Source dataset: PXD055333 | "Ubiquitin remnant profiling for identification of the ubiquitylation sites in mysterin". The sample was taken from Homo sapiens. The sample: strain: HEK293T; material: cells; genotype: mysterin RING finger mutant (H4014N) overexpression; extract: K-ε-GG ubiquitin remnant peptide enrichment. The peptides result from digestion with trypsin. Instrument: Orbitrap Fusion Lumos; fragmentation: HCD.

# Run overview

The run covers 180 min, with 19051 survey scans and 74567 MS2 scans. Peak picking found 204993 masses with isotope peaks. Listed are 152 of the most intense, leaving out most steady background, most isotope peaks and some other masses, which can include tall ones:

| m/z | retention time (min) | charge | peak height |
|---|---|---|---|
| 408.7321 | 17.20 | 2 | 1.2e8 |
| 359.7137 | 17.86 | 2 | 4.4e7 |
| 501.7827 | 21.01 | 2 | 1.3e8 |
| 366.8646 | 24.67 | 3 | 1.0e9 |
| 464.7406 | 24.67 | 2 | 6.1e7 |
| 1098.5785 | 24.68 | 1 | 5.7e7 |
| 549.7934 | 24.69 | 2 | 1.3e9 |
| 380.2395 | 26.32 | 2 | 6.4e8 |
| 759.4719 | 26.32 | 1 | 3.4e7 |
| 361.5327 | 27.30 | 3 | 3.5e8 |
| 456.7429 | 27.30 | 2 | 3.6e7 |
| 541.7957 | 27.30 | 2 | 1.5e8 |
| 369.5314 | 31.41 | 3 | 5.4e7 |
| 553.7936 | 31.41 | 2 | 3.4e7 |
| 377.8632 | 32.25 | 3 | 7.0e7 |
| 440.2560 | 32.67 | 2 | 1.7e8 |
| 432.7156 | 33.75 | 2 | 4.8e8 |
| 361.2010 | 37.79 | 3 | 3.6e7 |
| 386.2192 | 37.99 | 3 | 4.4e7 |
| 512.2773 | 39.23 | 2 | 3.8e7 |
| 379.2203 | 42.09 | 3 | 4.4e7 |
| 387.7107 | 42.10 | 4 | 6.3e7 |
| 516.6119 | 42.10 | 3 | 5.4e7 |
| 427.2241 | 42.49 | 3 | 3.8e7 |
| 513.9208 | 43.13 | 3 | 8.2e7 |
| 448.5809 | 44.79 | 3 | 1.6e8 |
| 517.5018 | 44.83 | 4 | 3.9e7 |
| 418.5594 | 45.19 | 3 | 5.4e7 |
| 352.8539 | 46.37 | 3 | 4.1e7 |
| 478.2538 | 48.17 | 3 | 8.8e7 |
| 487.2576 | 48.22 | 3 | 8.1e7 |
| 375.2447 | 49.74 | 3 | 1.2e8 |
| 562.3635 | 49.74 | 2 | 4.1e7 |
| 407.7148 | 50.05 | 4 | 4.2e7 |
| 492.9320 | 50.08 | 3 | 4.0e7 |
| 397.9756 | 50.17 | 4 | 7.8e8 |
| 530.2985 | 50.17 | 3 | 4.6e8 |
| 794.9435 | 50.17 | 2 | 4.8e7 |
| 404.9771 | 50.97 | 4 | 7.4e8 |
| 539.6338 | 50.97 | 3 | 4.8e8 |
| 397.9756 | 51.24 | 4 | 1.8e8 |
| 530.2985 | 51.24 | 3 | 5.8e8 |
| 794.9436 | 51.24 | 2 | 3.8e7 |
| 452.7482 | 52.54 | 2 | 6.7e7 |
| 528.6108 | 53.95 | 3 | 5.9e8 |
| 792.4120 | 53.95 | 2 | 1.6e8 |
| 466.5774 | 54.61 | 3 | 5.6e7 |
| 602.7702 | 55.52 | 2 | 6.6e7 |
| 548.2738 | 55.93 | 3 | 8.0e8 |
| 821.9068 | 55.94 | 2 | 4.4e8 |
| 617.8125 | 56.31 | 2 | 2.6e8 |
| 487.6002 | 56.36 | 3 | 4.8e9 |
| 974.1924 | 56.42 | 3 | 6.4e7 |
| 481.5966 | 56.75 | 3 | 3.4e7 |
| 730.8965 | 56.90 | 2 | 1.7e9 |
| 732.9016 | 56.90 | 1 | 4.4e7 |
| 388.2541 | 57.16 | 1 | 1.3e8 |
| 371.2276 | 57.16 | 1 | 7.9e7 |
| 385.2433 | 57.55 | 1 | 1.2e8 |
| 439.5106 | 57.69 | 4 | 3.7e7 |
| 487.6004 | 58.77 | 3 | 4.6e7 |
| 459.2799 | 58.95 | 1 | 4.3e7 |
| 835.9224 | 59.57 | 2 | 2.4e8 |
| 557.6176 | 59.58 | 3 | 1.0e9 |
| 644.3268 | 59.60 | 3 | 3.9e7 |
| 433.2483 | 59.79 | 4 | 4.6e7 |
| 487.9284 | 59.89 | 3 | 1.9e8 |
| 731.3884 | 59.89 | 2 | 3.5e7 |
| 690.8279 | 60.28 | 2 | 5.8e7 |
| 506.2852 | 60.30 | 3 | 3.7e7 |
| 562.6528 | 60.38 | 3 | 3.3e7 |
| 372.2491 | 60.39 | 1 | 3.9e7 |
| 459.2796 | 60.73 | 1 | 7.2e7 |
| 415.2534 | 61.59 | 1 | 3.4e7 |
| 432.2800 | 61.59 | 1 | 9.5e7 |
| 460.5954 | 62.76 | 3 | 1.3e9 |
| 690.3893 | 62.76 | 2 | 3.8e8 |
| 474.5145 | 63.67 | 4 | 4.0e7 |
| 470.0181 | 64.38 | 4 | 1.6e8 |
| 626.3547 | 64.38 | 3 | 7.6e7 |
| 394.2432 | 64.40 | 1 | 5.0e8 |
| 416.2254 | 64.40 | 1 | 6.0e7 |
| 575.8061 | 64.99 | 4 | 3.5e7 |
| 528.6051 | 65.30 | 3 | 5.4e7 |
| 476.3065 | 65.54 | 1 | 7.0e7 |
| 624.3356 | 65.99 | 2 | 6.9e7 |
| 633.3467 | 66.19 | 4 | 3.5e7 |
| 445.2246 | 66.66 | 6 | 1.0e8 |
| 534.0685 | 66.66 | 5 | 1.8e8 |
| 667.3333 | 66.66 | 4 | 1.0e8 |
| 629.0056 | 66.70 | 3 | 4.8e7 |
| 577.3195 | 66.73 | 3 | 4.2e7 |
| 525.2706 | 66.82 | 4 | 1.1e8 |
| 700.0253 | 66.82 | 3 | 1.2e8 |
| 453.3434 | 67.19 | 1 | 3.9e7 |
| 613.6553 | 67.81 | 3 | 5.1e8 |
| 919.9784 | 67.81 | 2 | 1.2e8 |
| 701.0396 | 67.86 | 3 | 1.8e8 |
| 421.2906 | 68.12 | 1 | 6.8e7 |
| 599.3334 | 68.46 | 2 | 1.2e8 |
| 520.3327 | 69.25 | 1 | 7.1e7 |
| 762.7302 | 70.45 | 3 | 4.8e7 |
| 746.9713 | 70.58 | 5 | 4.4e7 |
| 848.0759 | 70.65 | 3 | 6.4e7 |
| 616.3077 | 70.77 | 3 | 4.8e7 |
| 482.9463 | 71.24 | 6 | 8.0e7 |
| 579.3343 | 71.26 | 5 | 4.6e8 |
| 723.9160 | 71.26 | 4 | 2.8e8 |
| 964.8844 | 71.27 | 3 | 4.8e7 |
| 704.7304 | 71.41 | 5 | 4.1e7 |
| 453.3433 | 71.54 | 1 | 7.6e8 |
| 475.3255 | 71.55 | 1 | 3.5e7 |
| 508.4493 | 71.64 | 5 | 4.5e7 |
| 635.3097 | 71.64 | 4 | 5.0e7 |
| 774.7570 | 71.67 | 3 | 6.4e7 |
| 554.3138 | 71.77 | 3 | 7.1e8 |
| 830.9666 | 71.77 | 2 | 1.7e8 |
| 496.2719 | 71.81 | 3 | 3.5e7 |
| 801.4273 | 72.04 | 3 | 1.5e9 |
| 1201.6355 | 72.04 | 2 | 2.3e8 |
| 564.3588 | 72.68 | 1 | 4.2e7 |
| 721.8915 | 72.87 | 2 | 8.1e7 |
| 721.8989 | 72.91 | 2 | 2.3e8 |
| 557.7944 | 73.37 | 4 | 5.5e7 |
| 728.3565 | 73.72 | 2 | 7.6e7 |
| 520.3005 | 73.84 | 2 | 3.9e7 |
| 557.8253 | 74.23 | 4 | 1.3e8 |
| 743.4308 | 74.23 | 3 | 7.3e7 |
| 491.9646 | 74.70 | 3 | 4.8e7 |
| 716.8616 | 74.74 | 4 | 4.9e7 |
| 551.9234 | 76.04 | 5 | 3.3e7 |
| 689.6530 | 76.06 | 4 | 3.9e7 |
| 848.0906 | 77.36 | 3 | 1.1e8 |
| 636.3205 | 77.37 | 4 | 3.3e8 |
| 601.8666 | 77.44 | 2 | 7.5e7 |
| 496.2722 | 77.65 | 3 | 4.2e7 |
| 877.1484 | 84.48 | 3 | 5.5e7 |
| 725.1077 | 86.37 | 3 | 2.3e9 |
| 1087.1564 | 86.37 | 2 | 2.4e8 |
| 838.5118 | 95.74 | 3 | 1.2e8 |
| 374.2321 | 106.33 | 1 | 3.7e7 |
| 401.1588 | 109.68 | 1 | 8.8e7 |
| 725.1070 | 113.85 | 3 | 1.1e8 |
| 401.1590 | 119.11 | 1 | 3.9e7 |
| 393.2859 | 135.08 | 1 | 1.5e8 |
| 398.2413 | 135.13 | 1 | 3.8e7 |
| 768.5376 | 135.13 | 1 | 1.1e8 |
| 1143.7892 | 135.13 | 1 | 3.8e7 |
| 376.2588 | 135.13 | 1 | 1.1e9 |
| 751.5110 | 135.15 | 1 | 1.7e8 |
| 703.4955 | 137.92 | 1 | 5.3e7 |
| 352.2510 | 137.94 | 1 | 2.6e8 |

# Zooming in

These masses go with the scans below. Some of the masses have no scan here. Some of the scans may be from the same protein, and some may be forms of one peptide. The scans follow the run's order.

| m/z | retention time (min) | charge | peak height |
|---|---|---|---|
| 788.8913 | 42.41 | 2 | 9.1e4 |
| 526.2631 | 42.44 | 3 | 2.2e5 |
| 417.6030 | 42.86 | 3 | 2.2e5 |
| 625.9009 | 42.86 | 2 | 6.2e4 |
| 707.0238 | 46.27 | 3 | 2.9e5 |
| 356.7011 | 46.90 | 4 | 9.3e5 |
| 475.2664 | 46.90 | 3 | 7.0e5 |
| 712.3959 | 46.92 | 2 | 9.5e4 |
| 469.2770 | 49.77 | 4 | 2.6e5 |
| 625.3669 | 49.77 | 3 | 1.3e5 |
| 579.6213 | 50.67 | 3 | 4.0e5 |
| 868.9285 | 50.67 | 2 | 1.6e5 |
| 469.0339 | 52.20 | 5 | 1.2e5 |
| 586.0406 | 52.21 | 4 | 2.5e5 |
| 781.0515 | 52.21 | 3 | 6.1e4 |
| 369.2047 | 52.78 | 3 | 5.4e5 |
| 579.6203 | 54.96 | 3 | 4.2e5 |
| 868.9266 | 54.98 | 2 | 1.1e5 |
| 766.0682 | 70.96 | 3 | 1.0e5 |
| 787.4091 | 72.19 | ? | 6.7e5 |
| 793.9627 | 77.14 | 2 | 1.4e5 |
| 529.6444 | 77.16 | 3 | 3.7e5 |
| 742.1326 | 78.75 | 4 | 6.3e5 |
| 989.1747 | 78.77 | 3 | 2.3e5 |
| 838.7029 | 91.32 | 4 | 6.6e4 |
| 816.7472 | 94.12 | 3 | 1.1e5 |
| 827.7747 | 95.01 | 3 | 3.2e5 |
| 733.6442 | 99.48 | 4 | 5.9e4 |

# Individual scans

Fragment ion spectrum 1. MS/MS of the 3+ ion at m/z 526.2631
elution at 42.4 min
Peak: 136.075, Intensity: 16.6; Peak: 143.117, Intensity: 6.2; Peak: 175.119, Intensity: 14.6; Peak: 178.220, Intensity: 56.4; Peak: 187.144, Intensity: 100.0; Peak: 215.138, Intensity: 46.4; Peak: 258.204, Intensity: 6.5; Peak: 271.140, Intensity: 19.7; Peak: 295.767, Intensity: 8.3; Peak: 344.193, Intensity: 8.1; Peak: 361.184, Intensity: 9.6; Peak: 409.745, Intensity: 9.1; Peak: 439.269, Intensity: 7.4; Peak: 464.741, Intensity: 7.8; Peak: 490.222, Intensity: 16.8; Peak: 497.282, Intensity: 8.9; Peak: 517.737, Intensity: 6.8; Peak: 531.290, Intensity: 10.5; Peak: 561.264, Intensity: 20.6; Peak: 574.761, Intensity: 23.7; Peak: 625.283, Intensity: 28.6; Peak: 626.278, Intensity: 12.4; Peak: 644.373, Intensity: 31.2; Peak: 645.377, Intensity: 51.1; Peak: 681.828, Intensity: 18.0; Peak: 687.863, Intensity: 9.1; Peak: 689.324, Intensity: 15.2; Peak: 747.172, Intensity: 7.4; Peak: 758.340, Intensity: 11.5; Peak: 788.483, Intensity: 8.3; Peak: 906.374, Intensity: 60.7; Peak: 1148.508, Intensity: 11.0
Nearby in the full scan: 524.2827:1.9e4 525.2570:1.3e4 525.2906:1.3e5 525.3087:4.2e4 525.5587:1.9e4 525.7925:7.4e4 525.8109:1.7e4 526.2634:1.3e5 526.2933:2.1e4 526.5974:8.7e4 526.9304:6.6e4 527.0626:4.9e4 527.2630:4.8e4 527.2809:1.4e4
Assigned peaks: 175.119 (y1), 361.184 (y3), 490.222 (y4), 561.264 (y5), 689.324 (y6), 906.374 (y8), 1148.508 (y9), 574.761 (y9++), 625.283 (y10++), 681.828 (y11++), 215.138 (b2), 187.144 (a2), 344.193 (internal-TK[GG])
Possible sequences:
1. TLITK[GG]GC[Carbamidomethyl]QAEADR | almost certain
Source protein: RRP12-like protein (RRP12, Q5JTH9)

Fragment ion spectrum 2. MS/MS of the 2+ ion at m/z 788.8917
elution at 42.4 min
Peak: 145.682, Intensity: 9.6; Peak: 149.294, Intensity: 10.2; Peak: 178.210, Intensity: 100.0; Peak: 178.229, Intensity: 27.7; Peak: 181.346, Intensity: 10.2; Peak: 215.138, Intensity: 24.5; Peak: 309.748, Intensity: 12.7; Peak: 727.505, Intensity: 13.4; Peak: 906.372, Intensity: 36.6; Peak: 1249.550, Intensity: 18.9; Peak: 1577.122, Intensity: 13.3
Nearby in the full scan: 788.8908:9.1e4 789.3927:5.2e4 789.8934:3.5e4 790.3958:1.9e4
Assigned peaks: 906.372 (y8), 1249.550 (y10), 215.138 (b2)
Possible sequences:
1. TLITK[GG]GC[Carbamidomethyl]QAEADR | highly likely
Source protein: RRP12-like protein (RRP12, Q5JTH9)

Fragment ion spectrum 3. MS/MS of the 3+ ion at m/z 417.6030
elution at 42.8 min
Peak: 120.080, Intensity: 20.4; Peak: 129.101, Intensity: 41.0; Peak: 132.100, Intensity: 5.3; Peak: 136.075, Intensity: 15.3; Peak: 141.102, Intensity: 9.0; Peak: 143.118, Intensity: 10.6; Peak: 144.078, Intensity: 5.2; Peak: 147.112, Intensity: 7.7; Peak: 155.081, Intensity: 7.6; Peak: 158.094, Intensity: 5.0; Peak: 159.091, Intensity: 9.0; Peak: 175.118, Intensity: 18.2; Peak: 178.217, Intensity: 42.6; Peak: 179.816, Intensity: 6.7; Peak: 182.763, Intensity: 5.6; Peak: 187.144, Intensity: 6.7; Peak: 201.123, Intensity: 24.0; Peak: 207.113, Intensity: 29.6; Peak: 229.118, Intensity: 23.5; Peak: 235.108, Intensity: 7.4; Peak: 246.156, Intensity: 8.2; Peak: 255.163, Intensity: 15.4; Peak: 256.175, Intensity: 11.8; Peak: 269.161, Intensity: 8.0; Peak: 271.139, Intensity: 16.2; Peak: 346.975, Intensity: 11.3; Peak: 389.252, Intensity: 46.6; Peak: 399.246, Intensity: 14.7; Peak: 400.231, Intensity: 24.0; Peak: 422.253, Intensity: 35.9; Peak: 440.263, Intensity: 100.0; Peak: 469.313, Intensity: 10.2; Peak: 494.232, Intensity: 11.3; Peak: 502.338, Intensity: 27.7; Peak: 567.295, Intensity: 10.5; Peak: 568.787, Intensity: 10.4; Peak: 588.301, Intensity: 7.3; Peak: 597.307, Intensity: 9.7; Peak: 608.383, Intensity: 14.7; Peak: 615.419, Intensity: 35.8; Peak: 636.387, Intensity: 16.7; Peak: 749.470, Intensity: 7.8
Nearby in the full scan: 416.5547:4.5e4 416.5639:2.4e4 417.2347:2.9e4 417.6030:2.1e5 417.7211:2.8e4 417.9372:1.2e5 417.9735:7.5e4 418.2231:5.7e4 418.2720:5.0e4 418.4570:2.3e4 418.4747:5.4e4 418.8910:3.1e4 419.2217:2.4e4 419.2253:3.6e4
Assigned peaks: 147.112 (y1), 389.252 (y2), 502.338 (y3), 615.419 (y4), 256.175 (b2), 440.263 (b4), 269.161 (b5++), 636.387 (b6), 749.470 (b7), 129.101 (y1-H2O), 120.080 (b2-NH3++), 422.253 (b4-H2O), 469.313 (internal-LIK[GG])
Possible sequences:
1. RVPSPVLIK[GG]K | almost certain
Source protein: RRP12-like protein (RRP12, Q5JTH9)

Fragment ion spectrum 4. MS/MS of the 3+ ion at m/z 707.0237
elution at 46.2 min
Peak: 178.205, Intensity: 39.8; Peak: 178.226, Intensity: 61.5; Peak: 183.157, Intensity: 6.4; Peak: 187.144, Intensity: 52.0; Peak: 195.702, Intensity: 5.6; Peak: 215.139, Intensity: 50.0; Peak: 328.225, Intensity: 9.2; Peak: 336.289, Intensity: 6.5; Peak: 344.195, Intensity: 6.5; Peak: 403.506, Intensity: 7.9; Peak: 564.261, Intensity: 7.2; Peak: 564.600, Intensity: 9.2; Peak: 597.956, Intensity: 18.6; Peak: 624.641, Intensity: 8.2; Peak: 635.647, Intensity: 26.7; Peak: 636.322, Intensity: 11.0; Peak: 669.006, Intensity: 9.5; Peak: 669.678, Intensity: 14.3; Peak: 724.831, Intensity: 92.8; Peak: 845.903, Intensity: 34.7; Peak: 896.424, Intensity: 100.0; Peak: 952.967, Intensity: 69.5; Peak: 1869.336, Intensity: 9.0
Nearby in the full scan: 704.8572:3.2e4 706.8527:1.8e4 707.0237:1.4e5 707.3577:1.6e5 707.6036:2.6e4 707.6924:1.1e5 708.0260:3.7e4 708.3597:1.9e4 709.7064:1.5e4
Relative to scan 1, the neutral mass is about 542.28 Da heavier. Shared peaks include scan 1's b2. Shifted by that mass, divided by the ion's charge: scan 1's y9++ to 845.903 (y14++ here), y10++ to 896.424 (y15++ here), y11++ to 952.967 (y16++ here).
Assigned peaks: 724.831 (y13++), 845.903 (y14++), 896.424 (y15++), 597.956 (y15+++), 952.967 (y16++), 635.647 (y16+++), 215.139 (b2), 328.225 (b3), 344.195 (y3-NH3), 187.144 (a2)
Possible sequences:
1. TLITK[GG]GC[Carbamidomethyl]QAEADRAEVSR | about even
Source protein: RRP12-like protein (RRP12, Q5JTH9), if the peptide is right

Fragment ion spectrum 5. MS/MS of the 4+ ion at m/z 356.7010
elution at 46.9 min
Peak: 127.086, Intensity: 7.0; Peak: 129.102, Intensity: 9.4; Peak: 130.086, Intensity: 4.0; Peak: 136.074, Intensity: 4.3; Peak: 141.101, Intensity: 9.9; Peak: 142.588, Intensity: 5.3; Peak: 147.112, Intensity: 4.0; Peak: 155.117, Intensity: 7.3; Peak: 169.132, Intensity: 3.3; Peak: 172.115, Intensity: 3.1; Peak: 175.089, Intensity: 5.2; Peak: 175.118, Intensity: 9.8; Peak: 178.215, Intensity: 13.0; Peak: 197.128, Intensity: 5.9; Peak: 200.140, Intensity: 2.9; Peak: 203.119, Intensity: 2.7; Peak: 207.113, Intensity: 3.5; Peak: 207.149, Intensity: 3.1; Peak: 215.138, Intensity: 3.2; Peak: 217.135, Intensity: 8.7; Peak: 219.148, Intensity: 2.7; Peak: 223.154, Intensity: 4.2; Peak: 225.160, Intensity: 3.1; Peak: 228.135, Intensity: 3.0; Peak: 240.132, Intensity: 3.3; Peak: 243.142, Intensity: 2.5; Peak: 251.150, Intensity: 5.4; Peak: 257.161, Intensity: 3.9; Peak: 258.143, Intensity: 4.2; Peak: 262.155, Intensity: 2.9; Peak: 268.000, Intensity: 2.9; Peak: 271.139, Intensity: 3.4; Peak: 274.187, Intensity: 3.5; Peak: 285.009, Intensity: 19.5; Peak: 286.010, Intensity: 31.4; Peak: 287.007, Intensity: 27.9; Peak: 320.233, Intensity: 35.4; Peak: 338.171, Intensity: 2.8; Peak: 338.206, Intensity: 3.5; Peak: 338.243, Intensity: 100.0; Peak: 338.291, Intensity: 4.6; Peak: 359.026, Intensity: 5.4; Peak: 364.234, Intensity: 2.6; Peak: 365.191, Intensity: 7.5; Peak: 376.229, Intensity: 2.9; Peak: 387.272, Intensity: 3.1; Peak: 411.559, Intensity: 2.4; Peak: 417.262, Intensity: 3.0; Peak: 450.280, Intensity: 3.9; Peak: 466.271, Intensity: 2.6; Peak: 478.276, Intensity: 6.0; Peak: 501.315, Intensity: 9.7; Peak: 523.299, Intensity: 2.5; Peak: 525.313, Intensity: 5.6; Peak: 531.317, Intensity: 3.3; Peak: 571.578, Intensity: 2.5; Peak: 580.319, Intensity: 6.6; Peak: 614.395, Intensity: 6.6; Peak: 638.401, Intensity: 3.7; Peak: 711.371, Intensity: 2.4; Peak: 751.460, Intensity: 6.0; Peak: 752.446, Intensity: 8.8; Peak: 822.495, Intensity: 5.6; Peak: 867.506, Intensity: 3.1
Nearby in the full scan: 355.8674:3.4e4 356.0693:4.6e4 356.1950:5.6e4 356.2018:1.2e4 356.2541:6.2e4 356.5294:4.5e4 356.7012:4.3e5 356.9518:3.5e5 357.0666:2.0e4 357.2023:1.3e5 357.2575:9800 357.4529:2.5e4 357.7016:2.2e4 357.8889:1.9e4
Assigned peaks: 175.118 (y1), 274.187 (y2), 387.272 (y3), 501.315 (y4), 614.395 (y5), 751.460 (y6), 376.229 (y6++), 822.495 (y7), 257.161 (y2-NH3), 203.119 (a2)
Possible sequences:
1. VMEK[GG]AHINLVR | highly likely
Source protein: RRP12-like protein (RRP12, Q5JTH9)

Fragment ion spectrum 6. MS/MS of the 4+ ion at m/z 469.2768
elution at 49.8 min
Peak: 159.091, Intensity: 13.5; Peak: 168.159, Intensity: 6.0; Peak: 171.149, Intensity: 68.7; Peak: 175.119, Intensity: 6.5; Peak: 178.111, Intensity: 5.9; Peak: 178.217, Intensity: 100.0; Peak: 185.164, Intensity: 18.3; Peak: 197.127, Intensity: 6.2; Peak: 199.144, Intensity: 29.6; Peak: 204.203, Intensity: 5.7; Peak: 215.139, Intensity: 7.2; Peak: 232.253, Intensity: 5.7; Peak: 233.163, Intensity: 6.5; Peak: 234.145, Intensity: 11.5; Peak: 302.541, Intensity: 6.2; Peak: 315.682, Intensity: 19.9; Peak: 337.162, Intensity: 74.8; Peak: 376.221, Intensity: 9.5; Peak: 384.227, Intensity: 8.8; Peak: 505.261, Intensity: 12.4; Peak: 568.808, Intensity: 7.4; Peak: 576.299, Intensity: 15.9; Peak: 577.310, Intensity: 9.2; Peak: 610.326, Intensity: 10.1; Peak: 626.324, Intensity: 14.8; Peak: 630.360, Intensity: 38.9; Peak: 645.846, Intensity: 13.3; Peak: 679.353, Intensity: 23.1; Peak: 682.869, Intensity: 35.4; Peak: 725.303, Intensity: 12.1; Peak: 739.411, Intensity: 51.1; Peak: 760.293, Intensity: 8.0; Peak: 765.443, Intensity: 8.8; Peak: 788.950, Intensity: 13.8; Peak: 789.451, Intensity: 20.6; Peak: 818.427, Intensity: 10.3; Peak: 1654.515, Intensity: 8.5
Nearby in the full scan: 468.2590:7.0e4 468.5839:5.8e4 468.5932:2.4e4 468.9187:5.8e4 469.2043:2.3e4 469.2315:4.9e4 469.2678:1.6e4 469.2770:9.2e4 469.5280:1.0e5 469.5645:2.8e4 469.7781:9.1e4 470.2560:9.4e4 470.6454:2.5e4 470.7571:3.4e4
Assigned peaks: 765.443 (y6), 568.808 (y8++), 626.324 (y9++), 682.869 (y10++), 739.411 (y11++), 788.950 (y12++), 199.144 (b2), 171.149 (a2), 789.451 (y12++ isotope)
Possible sequences:
1. VVVVILDK[GG]EHRPVEK | highly likely
Source protein: Mitotic spindle assembly checkpoint protein MAD2B (MAD2L2, Q9UI95)

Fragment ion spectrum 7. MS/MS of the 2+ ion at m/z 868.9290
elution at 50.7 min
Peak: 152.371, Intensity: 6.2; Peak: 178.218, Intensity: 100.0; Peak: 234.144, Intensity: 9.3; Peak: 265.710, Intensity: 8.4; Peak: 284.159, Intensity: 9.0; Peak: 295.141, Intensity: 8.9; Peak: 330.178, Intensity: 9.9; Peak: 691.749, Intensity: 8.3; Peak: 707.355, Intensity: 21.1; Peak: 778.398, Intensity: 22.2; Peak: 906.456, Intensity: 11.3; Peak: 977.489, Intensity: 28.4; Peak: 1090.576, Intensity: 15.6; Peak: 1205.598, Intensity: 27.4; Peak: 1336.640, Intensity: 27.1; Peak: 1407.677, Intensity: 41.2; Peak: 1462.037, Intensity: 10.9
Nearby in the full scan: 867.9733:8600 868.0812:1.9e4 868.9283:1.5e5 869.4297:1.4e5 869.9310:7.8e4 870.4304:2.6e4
Assigned peaks: 234.144 (y2), 707.355 (y7), 778.398 (y8), 906.456 (y9), 977.489 (y10), 1090.576 (y11), 1205.598 (y12), 1336.640 (y13), 1407.677 (y14), 330.178 (b2)
Possible sequences:
1. SK[GG]AMDLAQAGSTVESK | almost certain
Source protein: RRP12-like protein (RRP12, Q5JTH9)

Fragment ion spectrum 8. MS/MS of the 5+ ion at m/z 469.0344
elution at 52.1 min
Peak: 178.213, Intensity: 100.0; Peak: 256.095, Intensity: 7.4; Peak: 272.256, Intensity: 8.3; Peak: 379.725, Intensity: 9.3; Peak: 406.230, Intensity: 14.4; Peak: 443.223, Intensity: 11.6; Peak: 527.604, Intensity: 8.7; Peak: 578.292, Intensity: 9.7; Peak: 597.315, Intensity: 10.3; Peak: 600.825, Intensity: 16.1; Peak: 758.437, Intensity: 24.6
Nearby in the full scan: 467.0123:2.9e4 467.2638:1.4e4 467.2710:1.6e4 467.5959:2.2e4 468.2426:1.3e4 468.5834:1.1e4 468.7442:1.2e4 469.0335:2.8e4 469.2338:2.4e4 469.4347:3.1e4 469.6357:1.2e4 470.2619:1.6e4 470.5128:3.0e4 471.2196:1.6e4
Assigned peaks: 406.230 (y4), 758.437 (y8), 379.725 (y8++), 600.825 (y12++), 597.315 (y16+++), 256.095 (b3-H2O), 443.223 (internal-EK[GG]A)
Possible sequences:
1. GSEFMFEK[GG]APAHHPAAISTAK | about even
Source protein: RRP12-like protein (RRP12, Q5JTH9), if the peptide is right

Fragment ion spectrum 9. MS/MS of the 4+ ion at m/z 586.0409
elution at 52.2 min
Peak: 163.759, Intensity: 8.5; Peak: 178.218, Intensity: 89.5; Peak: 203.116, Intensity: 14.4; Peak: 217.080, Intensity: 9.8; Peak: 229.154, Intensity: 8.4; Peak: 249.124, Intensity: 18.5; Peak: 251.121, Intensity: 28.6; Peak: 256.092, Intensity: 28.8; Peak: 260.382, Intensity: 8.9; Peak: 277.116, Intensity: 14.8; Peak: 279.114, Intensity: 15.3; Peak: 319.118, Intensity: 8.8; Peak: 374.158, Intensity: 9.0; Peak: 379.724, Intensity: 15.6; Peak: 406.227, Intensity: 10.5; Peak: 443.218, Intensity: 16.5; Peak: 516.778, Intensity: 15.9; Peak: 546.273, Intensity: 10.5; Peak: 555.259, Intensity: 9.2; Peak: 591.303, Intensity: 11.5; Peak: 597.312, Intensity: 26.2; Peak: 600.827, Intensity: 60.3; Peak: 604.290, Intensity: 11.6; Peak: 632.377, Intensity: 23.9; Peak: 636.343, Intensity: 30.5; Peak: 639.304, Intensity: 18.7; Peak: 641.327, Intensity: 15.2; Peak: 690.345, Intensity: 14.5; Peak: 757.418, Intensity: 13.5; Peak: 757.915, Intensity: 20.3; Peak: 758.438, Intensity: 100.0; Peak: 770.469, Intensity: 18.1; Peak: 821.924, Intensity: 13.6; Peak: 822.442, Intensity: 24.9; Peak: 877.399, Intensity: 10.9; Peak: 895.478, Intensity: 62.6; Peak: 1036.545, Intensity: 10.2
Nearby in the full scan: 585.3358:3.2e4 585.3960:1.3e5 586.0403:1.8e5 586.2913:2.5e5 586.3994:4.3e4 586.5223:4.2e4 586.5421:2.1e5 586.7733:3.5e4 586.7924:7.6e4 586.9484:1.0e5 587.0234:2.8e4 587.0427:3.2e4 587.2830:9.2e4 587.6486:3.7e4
Assigned peaks: 406.227 (y4), 758.438 (y8), 379.724 (y8++), 516.778 (y10++), 600.827 (y12++), 636.343 (y13++), 757.418 (y14++), 821.924 (y15++), 895.478 (y16++), 597.312 (y16+++), 256.092 (b3-H2O), 217.080 (internal-SE), 249.124 (internal-EF-CO), 251.121 (internal-FM-CO), 277.116 (internal-EF), 279.114 (internal-FM), 757.915 (y14++ isotope)
Possible sequences:
1. GSEFMFEK[GG]APAHHPAAISTAK | highly likely
Source protein: RRP12-like protein (RRP12, Q5JTH9)

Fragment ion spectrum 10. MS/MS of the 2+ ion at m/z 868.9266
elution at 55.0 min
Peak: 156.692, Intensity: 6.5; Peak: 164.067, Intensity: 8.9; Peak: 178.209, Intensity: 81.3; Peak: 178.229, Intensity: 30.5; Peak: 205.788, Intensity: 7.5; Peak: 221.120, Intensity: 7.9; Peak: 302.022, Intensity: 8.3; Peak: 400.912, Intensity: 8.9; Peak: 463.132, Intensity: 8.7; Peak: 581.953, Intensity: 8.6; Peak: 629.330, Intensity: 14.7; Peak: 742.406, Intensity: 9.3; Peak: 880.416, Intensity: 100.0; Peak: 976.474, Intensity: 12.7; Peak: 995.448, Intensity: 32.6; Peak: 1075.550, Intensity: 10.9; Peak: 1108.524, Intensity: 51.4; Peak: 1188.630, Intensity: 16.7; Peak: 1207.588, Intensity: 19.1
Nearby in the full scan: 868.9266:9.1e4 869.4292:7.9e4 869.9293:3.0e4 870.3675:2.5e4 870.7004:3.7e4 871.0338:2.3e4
Assigned peaks: 880.416 (y8), 995.448 (y9), 1108.524 (y10), 1207.588 (y11), 629.330 (b5), 742.406 (b6)
Possible sequences:
1. ASEK[GG]VLDPASSDFTR | highly likely
Source protein: RRP12-like protein (RRP12, Q5JTH9)

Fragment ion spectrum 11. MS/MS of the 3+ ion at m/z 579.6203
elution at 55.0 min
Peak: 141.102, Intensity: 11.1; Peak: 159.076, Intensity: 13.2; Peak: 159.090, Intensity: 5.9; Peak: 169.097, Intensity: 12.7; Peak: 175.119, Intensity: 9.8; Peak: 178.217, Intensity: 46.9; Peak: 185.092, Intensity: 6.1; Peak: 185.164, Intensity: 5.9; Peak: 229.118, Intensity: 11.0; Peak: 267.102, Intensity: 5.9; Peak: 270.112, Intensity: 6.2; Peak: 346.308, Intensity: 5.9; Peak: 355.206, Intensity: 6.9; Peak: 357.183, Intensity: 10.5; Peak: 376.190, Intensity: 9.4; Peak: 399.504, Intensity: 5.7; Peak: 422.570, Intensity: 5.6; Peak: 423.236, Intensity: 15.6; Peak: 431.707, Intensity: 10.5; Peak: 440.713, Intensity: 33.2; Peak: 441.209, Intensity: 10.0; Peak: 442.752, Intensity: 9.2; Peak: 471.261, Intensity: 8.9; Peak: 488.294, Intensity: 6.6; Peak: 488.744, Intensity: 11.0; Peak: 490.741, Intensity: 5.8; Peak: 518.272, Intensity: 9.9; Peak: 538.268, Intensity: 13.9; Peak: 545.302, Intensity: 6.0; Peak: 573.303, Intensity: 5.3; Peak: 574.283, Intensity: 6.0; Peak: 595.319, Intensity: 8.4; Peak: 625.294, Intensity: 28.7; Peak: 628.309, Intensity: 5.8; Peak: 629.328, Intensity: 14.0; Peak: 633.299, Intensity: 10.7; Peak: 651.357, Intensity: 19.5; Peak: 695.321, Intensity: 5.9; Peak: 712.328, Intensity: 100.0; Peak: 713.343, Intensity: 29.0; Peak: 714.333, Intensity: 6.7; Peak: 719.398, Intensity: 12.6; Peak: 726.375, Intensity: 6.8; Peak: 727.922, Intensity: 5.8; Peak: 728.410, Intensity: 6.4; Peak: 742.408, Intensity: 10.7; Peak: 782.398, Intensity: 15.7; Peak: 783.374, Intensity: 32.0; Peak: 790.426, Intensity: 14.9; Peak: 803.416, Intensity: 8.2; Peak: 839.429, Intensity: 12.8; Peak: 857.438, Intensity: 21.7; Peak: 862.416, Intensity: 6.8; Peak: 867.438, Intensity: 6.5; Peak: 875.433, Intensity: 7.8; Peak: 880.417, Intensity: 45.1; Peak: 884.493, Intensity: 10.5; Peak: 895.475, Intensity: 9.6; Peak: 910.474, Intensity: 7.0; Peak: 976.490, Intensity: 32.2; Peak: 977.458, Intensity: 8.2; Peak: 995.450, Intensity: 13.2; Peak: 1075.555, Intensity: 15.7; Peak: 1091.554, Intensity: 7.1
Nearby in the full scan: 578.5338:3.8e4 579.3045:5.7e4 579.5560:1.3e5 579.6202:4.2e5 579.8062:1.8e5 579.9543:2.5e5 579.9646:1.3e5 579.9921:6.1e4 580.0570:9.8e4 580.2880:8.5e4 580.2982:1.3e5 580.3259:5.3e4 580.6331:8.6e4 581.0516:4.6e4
The same neutral mass as scan 10, in a different charge state and at about the same time. Recurring here: scan 10's b5, b6, y8 and y9.
Assigned peaks: 175.119 (y1), 423.236 (y3), 538.268 (y4), 625.294 (y5), 712.328 (y6), 880.417 (y8), 440.713 (y8++), 995.450 (y9), 159.076 (b2), 629.328 (b5), 742.408 (b6), 857.438 (b7), 431.707 (y8-H2O++), 270.112 (b3-H2O), 839.429 (b7-H2O), 141.102 (internal-PA-CO), 169.097 (internal-PA), 229.118 (internal-LD)
Possible sequences:
1. ASEK[GG]VLDPASSDFTR | almost certain
Source protein: RRP12-like protein (RRP12, Q5JTH9)

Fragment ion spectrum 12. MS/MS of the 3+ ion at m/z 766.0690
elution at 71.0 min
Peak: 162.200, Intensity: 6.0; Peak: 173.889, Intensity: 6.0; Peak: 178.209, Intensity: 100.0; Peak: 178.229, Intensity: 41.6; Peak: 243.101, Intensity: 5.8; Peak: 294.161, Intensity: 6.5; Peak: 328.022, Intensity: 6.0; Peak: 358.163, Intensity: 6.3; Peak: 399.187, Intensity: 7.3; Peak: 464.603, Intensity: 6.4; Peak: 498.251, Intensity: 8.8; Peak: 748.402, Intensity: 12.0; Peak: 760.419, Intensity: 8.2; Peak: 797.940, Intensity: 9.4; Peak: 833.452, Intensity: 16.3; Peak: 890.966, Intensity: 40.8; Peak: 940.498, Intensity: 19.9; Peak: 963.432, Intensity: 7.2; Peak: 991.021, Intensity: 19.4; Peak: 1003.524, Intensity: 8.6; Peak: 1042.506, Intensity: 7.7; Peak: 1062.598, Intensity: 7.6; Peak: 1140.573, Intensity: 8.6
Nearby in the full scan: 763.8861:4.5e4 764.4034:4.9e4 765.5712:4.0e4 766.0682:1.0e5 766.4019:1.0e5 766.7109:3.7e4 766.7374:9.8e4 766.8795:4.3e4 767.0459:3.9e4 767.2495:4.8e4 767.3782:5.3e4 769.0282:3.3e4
Assigned peaks: 760.419 (y7), 1003.524 (y9), 1140.573 (y10), 748.402 (y12++), 797.940 (y13++), 833.452 (y14++), 890.966 (y15++), 940.498 (y16++), 991.021 (y17++), 399.187 (b4-H2O), 498.251 (b5-H2O)
Possible sequences:
1. SDLTVDAVK[GG]LHNELQSGSLR | highly likely
Source protein: RRP12-like protein (RRP12, Q5JTH9)

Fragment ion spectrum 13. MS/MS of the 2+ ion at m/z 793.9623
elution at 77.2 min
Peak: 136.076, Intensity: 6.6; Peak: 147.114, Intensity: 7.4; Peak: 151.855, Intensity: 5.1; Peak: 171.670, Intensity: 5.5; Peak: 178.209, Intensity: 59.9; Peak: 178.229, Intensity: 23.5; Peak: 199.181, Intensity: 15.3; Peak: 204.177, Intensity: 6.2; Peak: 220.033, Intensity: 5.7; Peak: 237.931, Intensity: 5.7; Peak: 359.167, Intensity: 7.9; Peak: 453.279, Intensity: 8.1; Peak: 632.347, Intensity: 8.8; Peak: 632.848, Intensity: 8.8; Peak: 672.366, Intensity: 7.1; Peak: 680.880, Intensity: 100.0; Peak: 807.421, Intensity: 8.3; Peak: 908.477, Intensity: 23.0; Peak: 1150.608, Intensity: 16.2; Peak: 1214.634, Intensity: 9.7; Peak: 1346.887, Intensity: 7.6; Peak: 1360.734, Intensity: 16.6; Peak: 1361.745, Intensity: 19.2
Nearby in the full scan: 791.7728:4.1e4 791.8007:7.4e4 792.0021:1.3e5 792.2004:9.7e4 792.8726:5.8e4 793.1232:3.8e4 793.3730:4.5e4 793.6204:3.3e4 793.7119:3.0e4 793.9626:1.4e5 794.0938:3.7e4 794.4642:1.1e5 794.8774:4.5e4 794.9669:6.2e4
Assigned peaks: 147.114 (y1), 807.421 (y7), 908.477 (y8), 1150.608 (y9), 632.347 (y10++), 1360.734 (y11), 680.880 (y11++), 1214.634 (b10), 672.366 (y11-NH3++), 199.181 (a2), 453.279 (internal-PLK[GG]), 632.848 (y10++ isotope), 1361.745 (y11 isotope)
Possible sequences:
1. LIPLK[GG]TMTSDILK | almost certain
Source protein: Mitotic spindle assembly checkpoint protein MAD2B (MAD2L2, Q9UI95)

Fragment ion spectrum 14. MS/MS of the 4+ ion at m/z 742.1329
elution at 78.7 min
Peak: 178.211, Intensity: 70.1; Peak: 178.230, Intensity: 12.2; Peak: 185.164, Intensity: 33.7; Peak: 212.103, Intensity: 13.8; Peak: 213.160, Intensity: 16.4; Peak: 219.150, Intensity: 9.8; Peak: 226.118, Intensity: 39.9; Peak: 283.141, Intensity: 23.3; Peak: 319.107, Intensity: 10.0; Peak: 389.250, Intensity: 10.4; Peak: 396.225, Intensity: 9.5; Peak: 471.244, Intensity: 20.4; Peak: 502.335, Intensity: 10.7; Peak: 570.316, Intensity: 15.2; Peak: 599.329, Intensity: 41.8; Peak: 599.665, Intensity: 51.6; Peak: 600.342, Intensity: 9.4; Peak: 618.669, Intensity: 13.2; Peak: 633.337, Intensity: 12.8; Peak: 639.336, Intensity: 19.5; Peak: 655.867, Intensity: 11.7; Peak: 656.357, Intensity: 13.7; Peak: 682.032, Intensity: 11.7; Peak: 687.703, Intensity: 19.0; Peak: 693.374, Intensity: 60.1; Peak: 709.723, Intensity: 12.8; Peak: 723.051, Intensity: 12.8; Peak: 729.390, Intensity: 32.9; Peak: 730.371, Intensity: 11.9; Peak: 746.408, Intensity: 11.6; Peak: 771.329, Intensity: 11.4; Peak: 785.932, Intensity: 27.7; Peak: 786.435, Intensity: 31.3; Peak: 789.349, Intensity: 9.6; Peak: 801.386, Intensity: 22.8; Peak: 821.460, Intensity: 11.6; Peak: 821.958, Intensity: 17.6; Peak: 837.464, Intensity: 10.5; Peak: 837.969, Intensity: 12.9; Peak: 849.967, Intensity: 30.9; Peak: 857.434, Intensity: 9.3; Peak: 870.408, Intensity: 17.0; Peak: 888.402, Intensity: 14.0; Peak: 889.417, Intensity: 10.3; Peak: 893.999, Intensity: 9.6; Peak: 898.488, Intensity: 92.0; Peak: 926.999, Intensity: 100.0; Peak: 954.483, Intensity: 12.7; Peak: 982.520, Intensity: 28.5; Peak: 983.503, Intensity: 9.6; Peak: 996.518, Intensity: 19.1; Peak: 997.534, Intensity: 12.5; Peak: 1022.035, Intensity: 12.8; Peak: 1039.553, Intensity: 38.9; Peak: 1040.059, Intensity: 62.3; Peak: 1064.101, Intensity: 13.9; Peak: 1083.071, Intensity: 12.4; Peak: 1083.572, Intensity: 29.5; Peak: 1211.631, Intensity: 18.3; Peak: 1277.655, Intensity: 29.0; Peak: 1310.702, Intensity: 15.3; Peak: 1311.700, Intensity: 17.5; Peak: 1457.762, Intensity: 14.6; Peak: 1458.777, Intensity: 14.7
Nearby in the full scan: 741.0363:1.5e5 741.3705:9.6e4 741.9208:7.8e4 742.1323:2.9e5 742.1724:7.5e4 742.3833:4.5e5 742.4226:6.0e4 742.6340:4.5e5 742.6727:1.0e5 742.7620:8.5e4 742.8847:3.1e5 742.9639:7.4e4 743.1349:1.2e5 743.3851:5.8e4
Assigned peaks: 389.250 (y2), 502.335 (y3), 746.408 (y5), 1083.572 (y8), 1211.631 (y9), 1310.702 (y10), 1457.762 (y11), 729.390 (y11++), 785.932 (y12++), 821.460 (y13++), 849.967 (y14++), 898.488 (y15++), 599.329 (y15+++), 926.999 (y16++), 1039.553 (y18++), 693.374 (y18+++), 1083.071 (y19++), 213.160 (b2), 471.244 (b4), 570.316 (b5), 801.386 (b7), 888.402 (b8), 600.342 (y4-NH3), 982.520 (y17-NH3++), 870.408 (b8-H2O), 185.164 (a2), 212.103 (internal-GPG), 226.118 (internal-PQ), 283.141 (internal-PQG), 319.107 (internal-C[Carbamidomethyl]AS), 599.665 (y15+++ isotope), 786.435 (y12++ isotope), 821.958 (y13++ isotope), 1040.059 (y18++ isotope), 1311.700 (y10 isotope), 1458.777 (y11 isotope)
Possible sequences:
1. VLEEVC[Carbamidomethyl]ASPQGPGALFVQSHLEDLK[GG]K | almost certain
Source protein: RRP12-like protein (RRP12, Q5JTH9)

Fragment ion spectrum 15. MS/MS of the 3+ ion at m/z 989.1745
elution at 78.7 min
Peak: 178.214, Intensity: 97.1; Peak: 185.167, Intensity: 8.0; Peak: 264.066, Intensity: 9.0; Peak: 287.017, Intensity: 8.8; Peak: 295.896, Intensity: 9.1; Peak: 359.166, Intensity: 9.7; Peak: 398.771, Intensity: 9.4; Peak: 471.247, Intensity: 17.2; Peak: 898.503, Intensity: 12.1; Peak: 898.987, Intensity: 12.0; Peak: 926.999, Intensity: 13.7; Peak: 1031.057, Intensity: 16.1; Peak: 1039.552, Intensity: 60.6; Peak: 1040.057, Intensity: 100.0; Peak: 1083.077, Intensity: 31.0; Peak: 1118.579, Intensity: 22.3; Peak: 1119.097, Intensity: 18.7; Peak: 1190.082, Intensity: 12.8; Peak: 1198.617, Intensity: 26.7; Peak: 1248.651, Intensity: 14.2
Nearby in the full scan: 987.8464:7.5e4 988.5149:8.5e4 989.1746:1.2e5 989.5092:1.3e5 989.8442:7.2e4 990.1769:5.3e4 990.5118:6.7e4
Assigned peaks: 898.503 (y15++), 926.999 (y16++), 1039.552 (y18++), 1083.077 (y19++), 1118.579 (y20++), 1198.617 (y21++), 471.247 (b4), 1031.057 (y18-NH3++), 1190.082 (y21-NH3++), 185.167 (a2), 1040.057 (y18++ isotope)
Possible sequences:
1. VLEEVC[Carbamidomethyl]ASPQGPGALFVQSHLEDLK[GG]K | about even
2. VLEEVC[Carbamidomethyl]ASPQGPGALFVQSHLEDLKK[GG] | about even
Source protein: RRP12-like protein (RRP12, Q5JTH9)

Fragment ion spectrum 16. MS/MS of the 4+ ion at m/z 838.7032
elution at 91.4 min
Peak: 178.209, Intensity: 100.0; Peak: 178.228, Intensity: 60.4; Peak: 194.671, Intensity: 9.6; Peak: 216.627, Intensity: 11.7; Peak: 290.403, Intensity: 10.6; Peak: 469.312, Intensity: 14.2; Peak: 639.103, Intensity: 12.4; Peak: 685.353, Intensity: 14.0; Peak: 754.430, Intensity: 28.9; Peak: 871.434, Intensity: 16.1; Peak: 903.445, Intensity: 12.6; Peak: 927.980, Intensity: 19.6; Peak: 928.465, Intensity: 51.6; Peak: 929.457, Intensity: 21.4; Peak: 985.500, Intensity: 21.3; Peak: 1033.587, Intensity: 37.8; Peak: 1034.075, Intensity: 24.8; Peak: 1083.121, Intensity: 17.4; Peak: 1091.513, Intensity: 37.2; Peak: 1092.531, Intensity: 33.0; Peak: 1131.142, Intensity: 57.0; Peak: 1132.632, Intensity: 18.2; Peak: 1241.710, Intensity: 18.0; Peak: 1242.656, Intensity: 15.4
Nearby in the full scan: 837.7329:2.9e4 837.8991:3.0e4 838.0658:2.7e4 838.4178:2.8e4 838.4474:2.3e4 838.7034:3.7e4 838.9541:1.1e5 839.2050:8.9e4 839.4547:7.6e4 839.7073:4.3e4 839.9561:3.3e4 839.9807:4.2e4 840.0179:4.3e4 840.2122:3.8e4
Assigned peaks: 469.312 (y4), 1131.142 (y20++), 754.430 (y20+++), 685.353 (b6), 871.434 (b7), 1091.513 (b9)
Possible sequences:
1. KQDLEAWGYPVTLQVYHGLLSFTVHPKPK | about even
Source protein: RRP12-like protein (RRP12, Q5JTH9), if the peptide is right

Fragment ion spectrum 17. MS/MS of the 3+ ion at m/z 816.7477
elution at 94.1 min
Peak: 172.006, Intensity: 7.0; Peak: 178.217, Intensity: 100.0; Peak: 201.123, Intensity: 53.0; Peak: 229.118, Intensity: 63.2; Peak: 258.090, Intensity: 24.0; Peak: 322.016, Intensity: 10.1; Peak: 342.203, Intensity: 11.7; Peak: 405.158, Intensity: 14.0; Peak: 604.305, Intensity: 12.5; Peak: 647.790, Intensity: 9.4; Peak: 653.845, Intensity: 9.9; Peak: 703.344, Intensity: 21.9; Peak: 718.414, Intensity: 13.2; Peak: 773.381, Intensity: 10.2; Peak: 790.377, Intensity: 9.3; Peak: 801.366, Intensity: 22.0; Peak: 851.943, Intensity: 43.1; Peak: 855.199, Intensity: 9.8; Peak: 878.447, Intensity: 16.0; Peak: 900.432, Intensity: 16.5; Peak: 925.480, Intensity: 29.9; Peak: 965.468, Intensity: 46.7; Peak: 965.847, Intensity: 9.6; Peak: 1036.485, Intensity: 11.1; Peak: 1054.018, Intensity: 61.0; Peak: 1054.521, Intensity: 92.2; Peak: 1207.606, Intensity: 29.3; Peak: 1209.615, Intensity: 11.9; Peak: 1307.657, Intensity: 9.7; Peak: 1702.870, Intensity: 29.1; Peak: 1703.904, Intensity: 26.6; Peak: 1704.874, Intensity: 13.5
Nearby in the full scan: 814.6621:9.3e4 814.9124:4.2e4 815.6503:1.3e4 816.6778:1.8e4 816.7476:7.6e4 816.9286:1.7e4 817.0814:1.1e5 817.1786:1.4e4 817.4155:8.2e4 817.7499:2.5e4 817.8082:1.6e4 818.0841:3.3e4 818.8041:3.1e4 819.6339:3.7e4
Assigned peaks: 718.414 (y6), 878.447 (y7), 965.468 (y8), 1207.606 (y9), 604.305 (y9++), 653.845 (y10++), 1702.870 (y14), 851.943 (y14++), 925.480 (y15++), 1054.018 (y17++), 229.118 (b2), 342.203 (b3), 900.432 (b15-H2O++), 201.123 (a2), 258.090 (internal-PC[Carbamidomethyl]), 405.158 (internal-PC[Carbamidomethyl]F), 1054.521 (y17++ isotope)
Possible sequences:
1. DLLPC[Carbamidomethyl]FPEGLVK[GG]SC[Carbamidomethyl]SETLLR | highly likely
Source protein: RRP12-like protein (RRP12, Q5JTH9)

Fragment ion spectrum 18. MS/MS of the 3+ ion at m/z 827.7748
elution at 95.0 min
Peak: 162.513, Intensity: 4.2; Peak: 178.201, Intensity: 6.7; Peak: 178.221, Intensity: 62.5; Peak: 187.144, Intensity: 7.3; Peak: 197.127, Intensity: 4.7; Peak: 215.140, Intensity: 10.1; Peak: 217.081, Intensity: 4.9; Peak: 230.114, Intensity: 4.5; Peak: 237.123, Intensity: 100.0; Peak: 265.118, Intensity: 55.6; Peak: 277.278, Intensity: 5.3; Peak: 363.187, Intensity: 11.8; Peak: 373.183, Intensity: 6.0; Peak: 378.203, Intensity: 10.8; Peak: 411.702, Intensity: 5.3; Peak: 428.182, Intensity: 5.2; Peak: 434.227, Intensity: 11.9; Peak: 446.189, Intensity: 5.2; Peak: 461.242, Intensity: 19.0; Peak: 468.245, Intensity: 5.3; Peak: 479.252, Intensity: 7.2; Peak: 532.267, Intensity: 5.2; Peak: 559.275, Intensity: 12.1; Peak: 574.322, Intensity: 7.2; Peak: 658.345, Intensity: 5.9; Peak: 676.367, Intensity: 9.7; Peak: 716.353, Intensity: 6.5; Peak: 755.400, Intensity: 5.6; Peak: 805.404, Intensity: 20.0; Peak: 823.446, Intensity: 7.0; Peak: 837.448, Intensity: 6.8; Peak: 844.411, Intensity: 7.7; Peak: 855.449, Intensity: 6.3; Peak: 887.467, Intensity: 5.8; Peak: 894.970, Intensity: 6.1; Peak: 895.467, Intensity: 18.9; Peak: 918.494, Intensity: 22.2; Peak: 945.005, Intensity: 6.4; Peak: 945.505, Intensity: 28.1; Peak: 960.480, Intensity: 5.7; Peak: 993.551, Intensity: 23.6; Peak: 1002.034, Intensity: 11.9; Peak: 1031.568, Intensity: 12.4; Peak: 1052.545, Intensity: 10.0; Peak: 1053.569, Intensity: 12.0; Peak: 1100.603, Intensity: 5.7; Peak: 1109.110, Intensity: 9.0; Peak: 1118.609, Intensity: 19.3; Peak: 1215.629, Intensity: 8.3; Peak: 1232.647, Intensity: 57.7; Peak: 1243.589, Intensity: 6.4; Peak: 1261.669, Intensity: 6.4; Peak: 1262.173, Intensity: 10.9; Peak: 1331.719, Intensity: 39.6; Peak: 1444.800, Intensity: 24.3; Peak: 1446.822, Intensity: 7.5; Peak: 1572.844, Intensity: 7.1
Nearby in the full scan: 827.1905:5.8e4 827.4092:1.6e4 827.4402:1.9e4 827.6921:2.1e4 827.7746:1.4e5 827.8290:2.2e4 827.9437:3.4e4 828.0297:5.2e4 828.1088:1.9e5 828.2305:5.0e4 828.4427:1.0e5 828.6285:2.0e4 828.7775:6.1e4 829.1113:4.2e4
Assigned peaks: 363.187 (y3), 434.227 (y4), 676.367 (y5), 805.404 (y6), 918.494 (y7), 1031.568 (y8), 1118.609 (y9), 1232.647 (y10), 1331.719 (y11), 1444.800 (y12), 1572.844 (y13), 837.448 (y14++), 894.970 (y15++), 945.505 (y16++), 1002.034 (y17++), 1052.545 (y18++), 1109.110 (y19++), 265.118 (b2), 378.203 (b3), 479.252 (b4), 658.345 (y5-H2O), 1100.603 (y9-H2O), 1215.629 (y10-NH3), 461.242 (b4-H2O), 574.322 (b5-H2O), 237.123 (a2), 187.144 (internal-LT-CO), 197.127 (internal-LT-H2O), 215.140 (internal-LT), 217.081 (internal-TD), 230.114 (internal-TQ), 446.189 (internal-TDTQ)
Possible sequences:
1. TYLTITDTQLVNSLLEK[GG]ASEK | almost certain
Source protein: RRP12-like protein (RRP12, Q5JTH9)

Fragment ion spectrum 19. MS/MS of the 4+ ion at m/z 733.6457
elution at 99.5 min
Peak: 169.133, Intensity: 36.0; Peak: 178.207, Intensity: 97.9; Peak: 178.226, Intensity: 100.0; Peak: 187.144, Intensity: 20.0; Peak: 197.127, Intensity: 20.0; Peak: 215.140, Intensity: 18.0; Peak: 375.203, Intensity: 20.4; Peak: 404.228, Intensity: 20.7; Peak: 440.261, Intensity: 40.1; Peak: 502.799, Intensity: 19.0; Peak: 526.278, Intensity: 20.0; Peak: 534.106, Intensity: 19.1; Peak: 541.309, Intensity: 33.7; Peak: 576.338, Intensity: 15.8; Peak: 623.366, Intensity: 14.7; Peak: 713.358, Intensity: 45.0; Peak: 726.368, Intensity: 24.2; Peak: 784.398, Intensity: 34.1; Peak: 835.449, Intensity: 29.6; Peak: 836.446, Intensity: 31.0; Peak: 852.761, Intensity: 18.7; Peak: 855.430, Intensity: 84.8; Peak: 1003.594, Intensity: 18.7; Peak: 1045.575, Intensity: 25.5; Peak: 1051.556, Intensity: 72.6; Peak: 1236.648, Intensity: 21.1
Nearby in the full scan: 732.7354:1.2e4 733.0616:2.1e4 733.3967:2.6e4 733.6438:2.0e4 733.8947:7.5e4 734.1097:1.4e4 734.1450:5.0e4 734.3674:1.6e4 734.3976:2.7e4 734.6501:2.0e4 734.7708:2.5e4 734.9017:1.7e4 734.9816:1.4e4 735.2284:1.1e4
Assigned peaks: 440.261 (y4), 541.309 (y5), 713.358 (y7), 784.398 (y8), 855.430 (y9), 1051.556 (y11), 526.278 (y11++), 1236.648 (y13), 835.449 (b6), 1045.575 (b8), 169.133 (internal-PV-CO), 197.127 (internal-PV), 375.203 (internal-NFL), 836.446 (b6 isotope)
Possible sequences:
1. FAK[GG]NFLPILFNLYGQPVAAGDTPAPR | highly likely
Source protein: RRP12-like protein (RRP12, Q5JTH9)

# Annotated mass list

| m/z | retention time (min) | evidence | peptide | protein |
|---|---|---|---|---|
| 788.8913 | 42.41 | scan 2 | TLITK[GG]GC[Carbamidomethyl]QAEADR | RRP12 |
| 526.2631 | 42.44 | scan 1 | TLITK[GG]GC[Carbamidomethyl]QAEADR | RRP12 |
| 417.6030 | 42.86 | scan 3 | RVPSPVLIK[GG]K | RRP12 |
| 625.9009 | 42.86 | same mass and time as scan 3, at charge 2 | RVPSPVLIK[GG]K | RRP12 |
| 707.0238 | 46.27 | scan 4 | TLITK[GG]GC[Carbamidomethyl]QAEADRAEVSR (uncertain) | RRP12, if the peptide is right |
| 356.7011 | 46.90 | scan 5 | VMEK[GG]AHINLVR | RRP12 |
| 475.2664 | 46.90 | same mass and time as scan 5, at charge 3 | VMEK[GG]AHINLVR | RRP12 |
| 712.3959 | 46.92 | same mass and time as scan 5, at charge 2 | VMEK[GG]AHINLVR | RRP12 |
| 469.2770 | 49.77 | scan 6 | VVVVILDK[GG]EHRPVEK | MAD2L2 |
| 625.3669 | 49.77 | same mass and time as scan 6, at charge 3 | VVVVILDK[GG]EHRPVEK | MAD2L2 |
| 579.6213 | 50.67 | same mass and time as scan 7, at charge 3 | SK[GG]AMDLAQAGSTVESK | RRP12 |
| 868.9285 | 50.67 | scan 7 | SK[GG]AMDLAQAGSTVESK | RRP12 |
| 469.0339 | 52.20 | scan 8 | GSEFMFEK[GG]APAHHPAAISTAK (uncertain) | RRP12, if the peptide is right |
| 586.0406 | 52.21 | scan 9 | GSEFMFEK[GG]APAHHPAAISTAK | RRP12 |
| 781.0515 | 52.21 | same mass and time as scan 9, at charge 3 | GSEFMFEK[GG]APAHHPAAISTAK | RRP12 |
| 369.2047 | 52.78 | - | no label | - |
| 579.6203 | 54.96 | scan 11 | ASEK[GG]VLDPASSDFTR | RRP12 |
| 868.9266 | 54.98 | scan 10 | ASEK[GG]VLDPASSDFTR | RRP12 |
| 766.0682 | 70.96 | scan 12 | SDLTVDAVK[GG]LHNELQSGSLR | RRP12 |
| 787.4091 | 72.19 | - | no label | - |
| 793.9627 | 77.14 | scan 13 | LIPLK[GG]TMTSDILK | MAD2L2 |
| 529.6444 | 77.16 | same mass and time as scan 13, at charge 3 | LIPLK[GG]TMTSDILK | MAD2L2 |
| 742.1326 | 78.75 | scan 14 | VLEEVC[Carbamidomethyl]ASPQGPGALFVQSHLEDLK[GG]K | RRP12 |
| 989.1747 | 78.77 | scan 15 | VLEEVC[Carbamidomethyl]ASPQGPGALFVQSHLEDLK[GG]K (site uncertain) | RRP12 |
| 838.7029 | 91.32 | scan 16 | KQDLEAWGYPVTLQVYHGLLSFTVHPKPK (uncertain) | RRP12, if the peptide is right |
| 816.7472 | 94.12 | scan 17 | DLLPC[Carbamidomethyl]FPEGLVK[GG]SC[Carbamidomethyl]SETLLR | RRP12 |
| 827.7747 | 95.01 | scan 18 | TYLTITDTQLVNSLLEK[GG]ASEK | RRP12 |
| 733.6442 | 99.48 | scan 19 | FAK[GG]NFLPILFNLYGQPVAAGDTPAPR | RRP12 |

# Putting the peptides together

- Scans 1, 2, 3, 5, 7, 9, 10, 11, 12, 14, 15, 17, 18 and 19: 11 peptides of RRP12-like protein (RRP12, Q5JTH9). These scans cover residues 49-68, 177-186, 266-286, 313-332, 393-403, 598-613, 667-679, 685-710, 719-750 and 794-819 of its 1297 residues. Scans 4, 8 and 16 may belong here too.
- Scans 6 and 13: 2 peptides of Mitotic spindle assembly checkpoint protein MAD2B (MAD2L2, Q9UI95). These scans cover residues 83-97 and 186-198 of its 211 residues.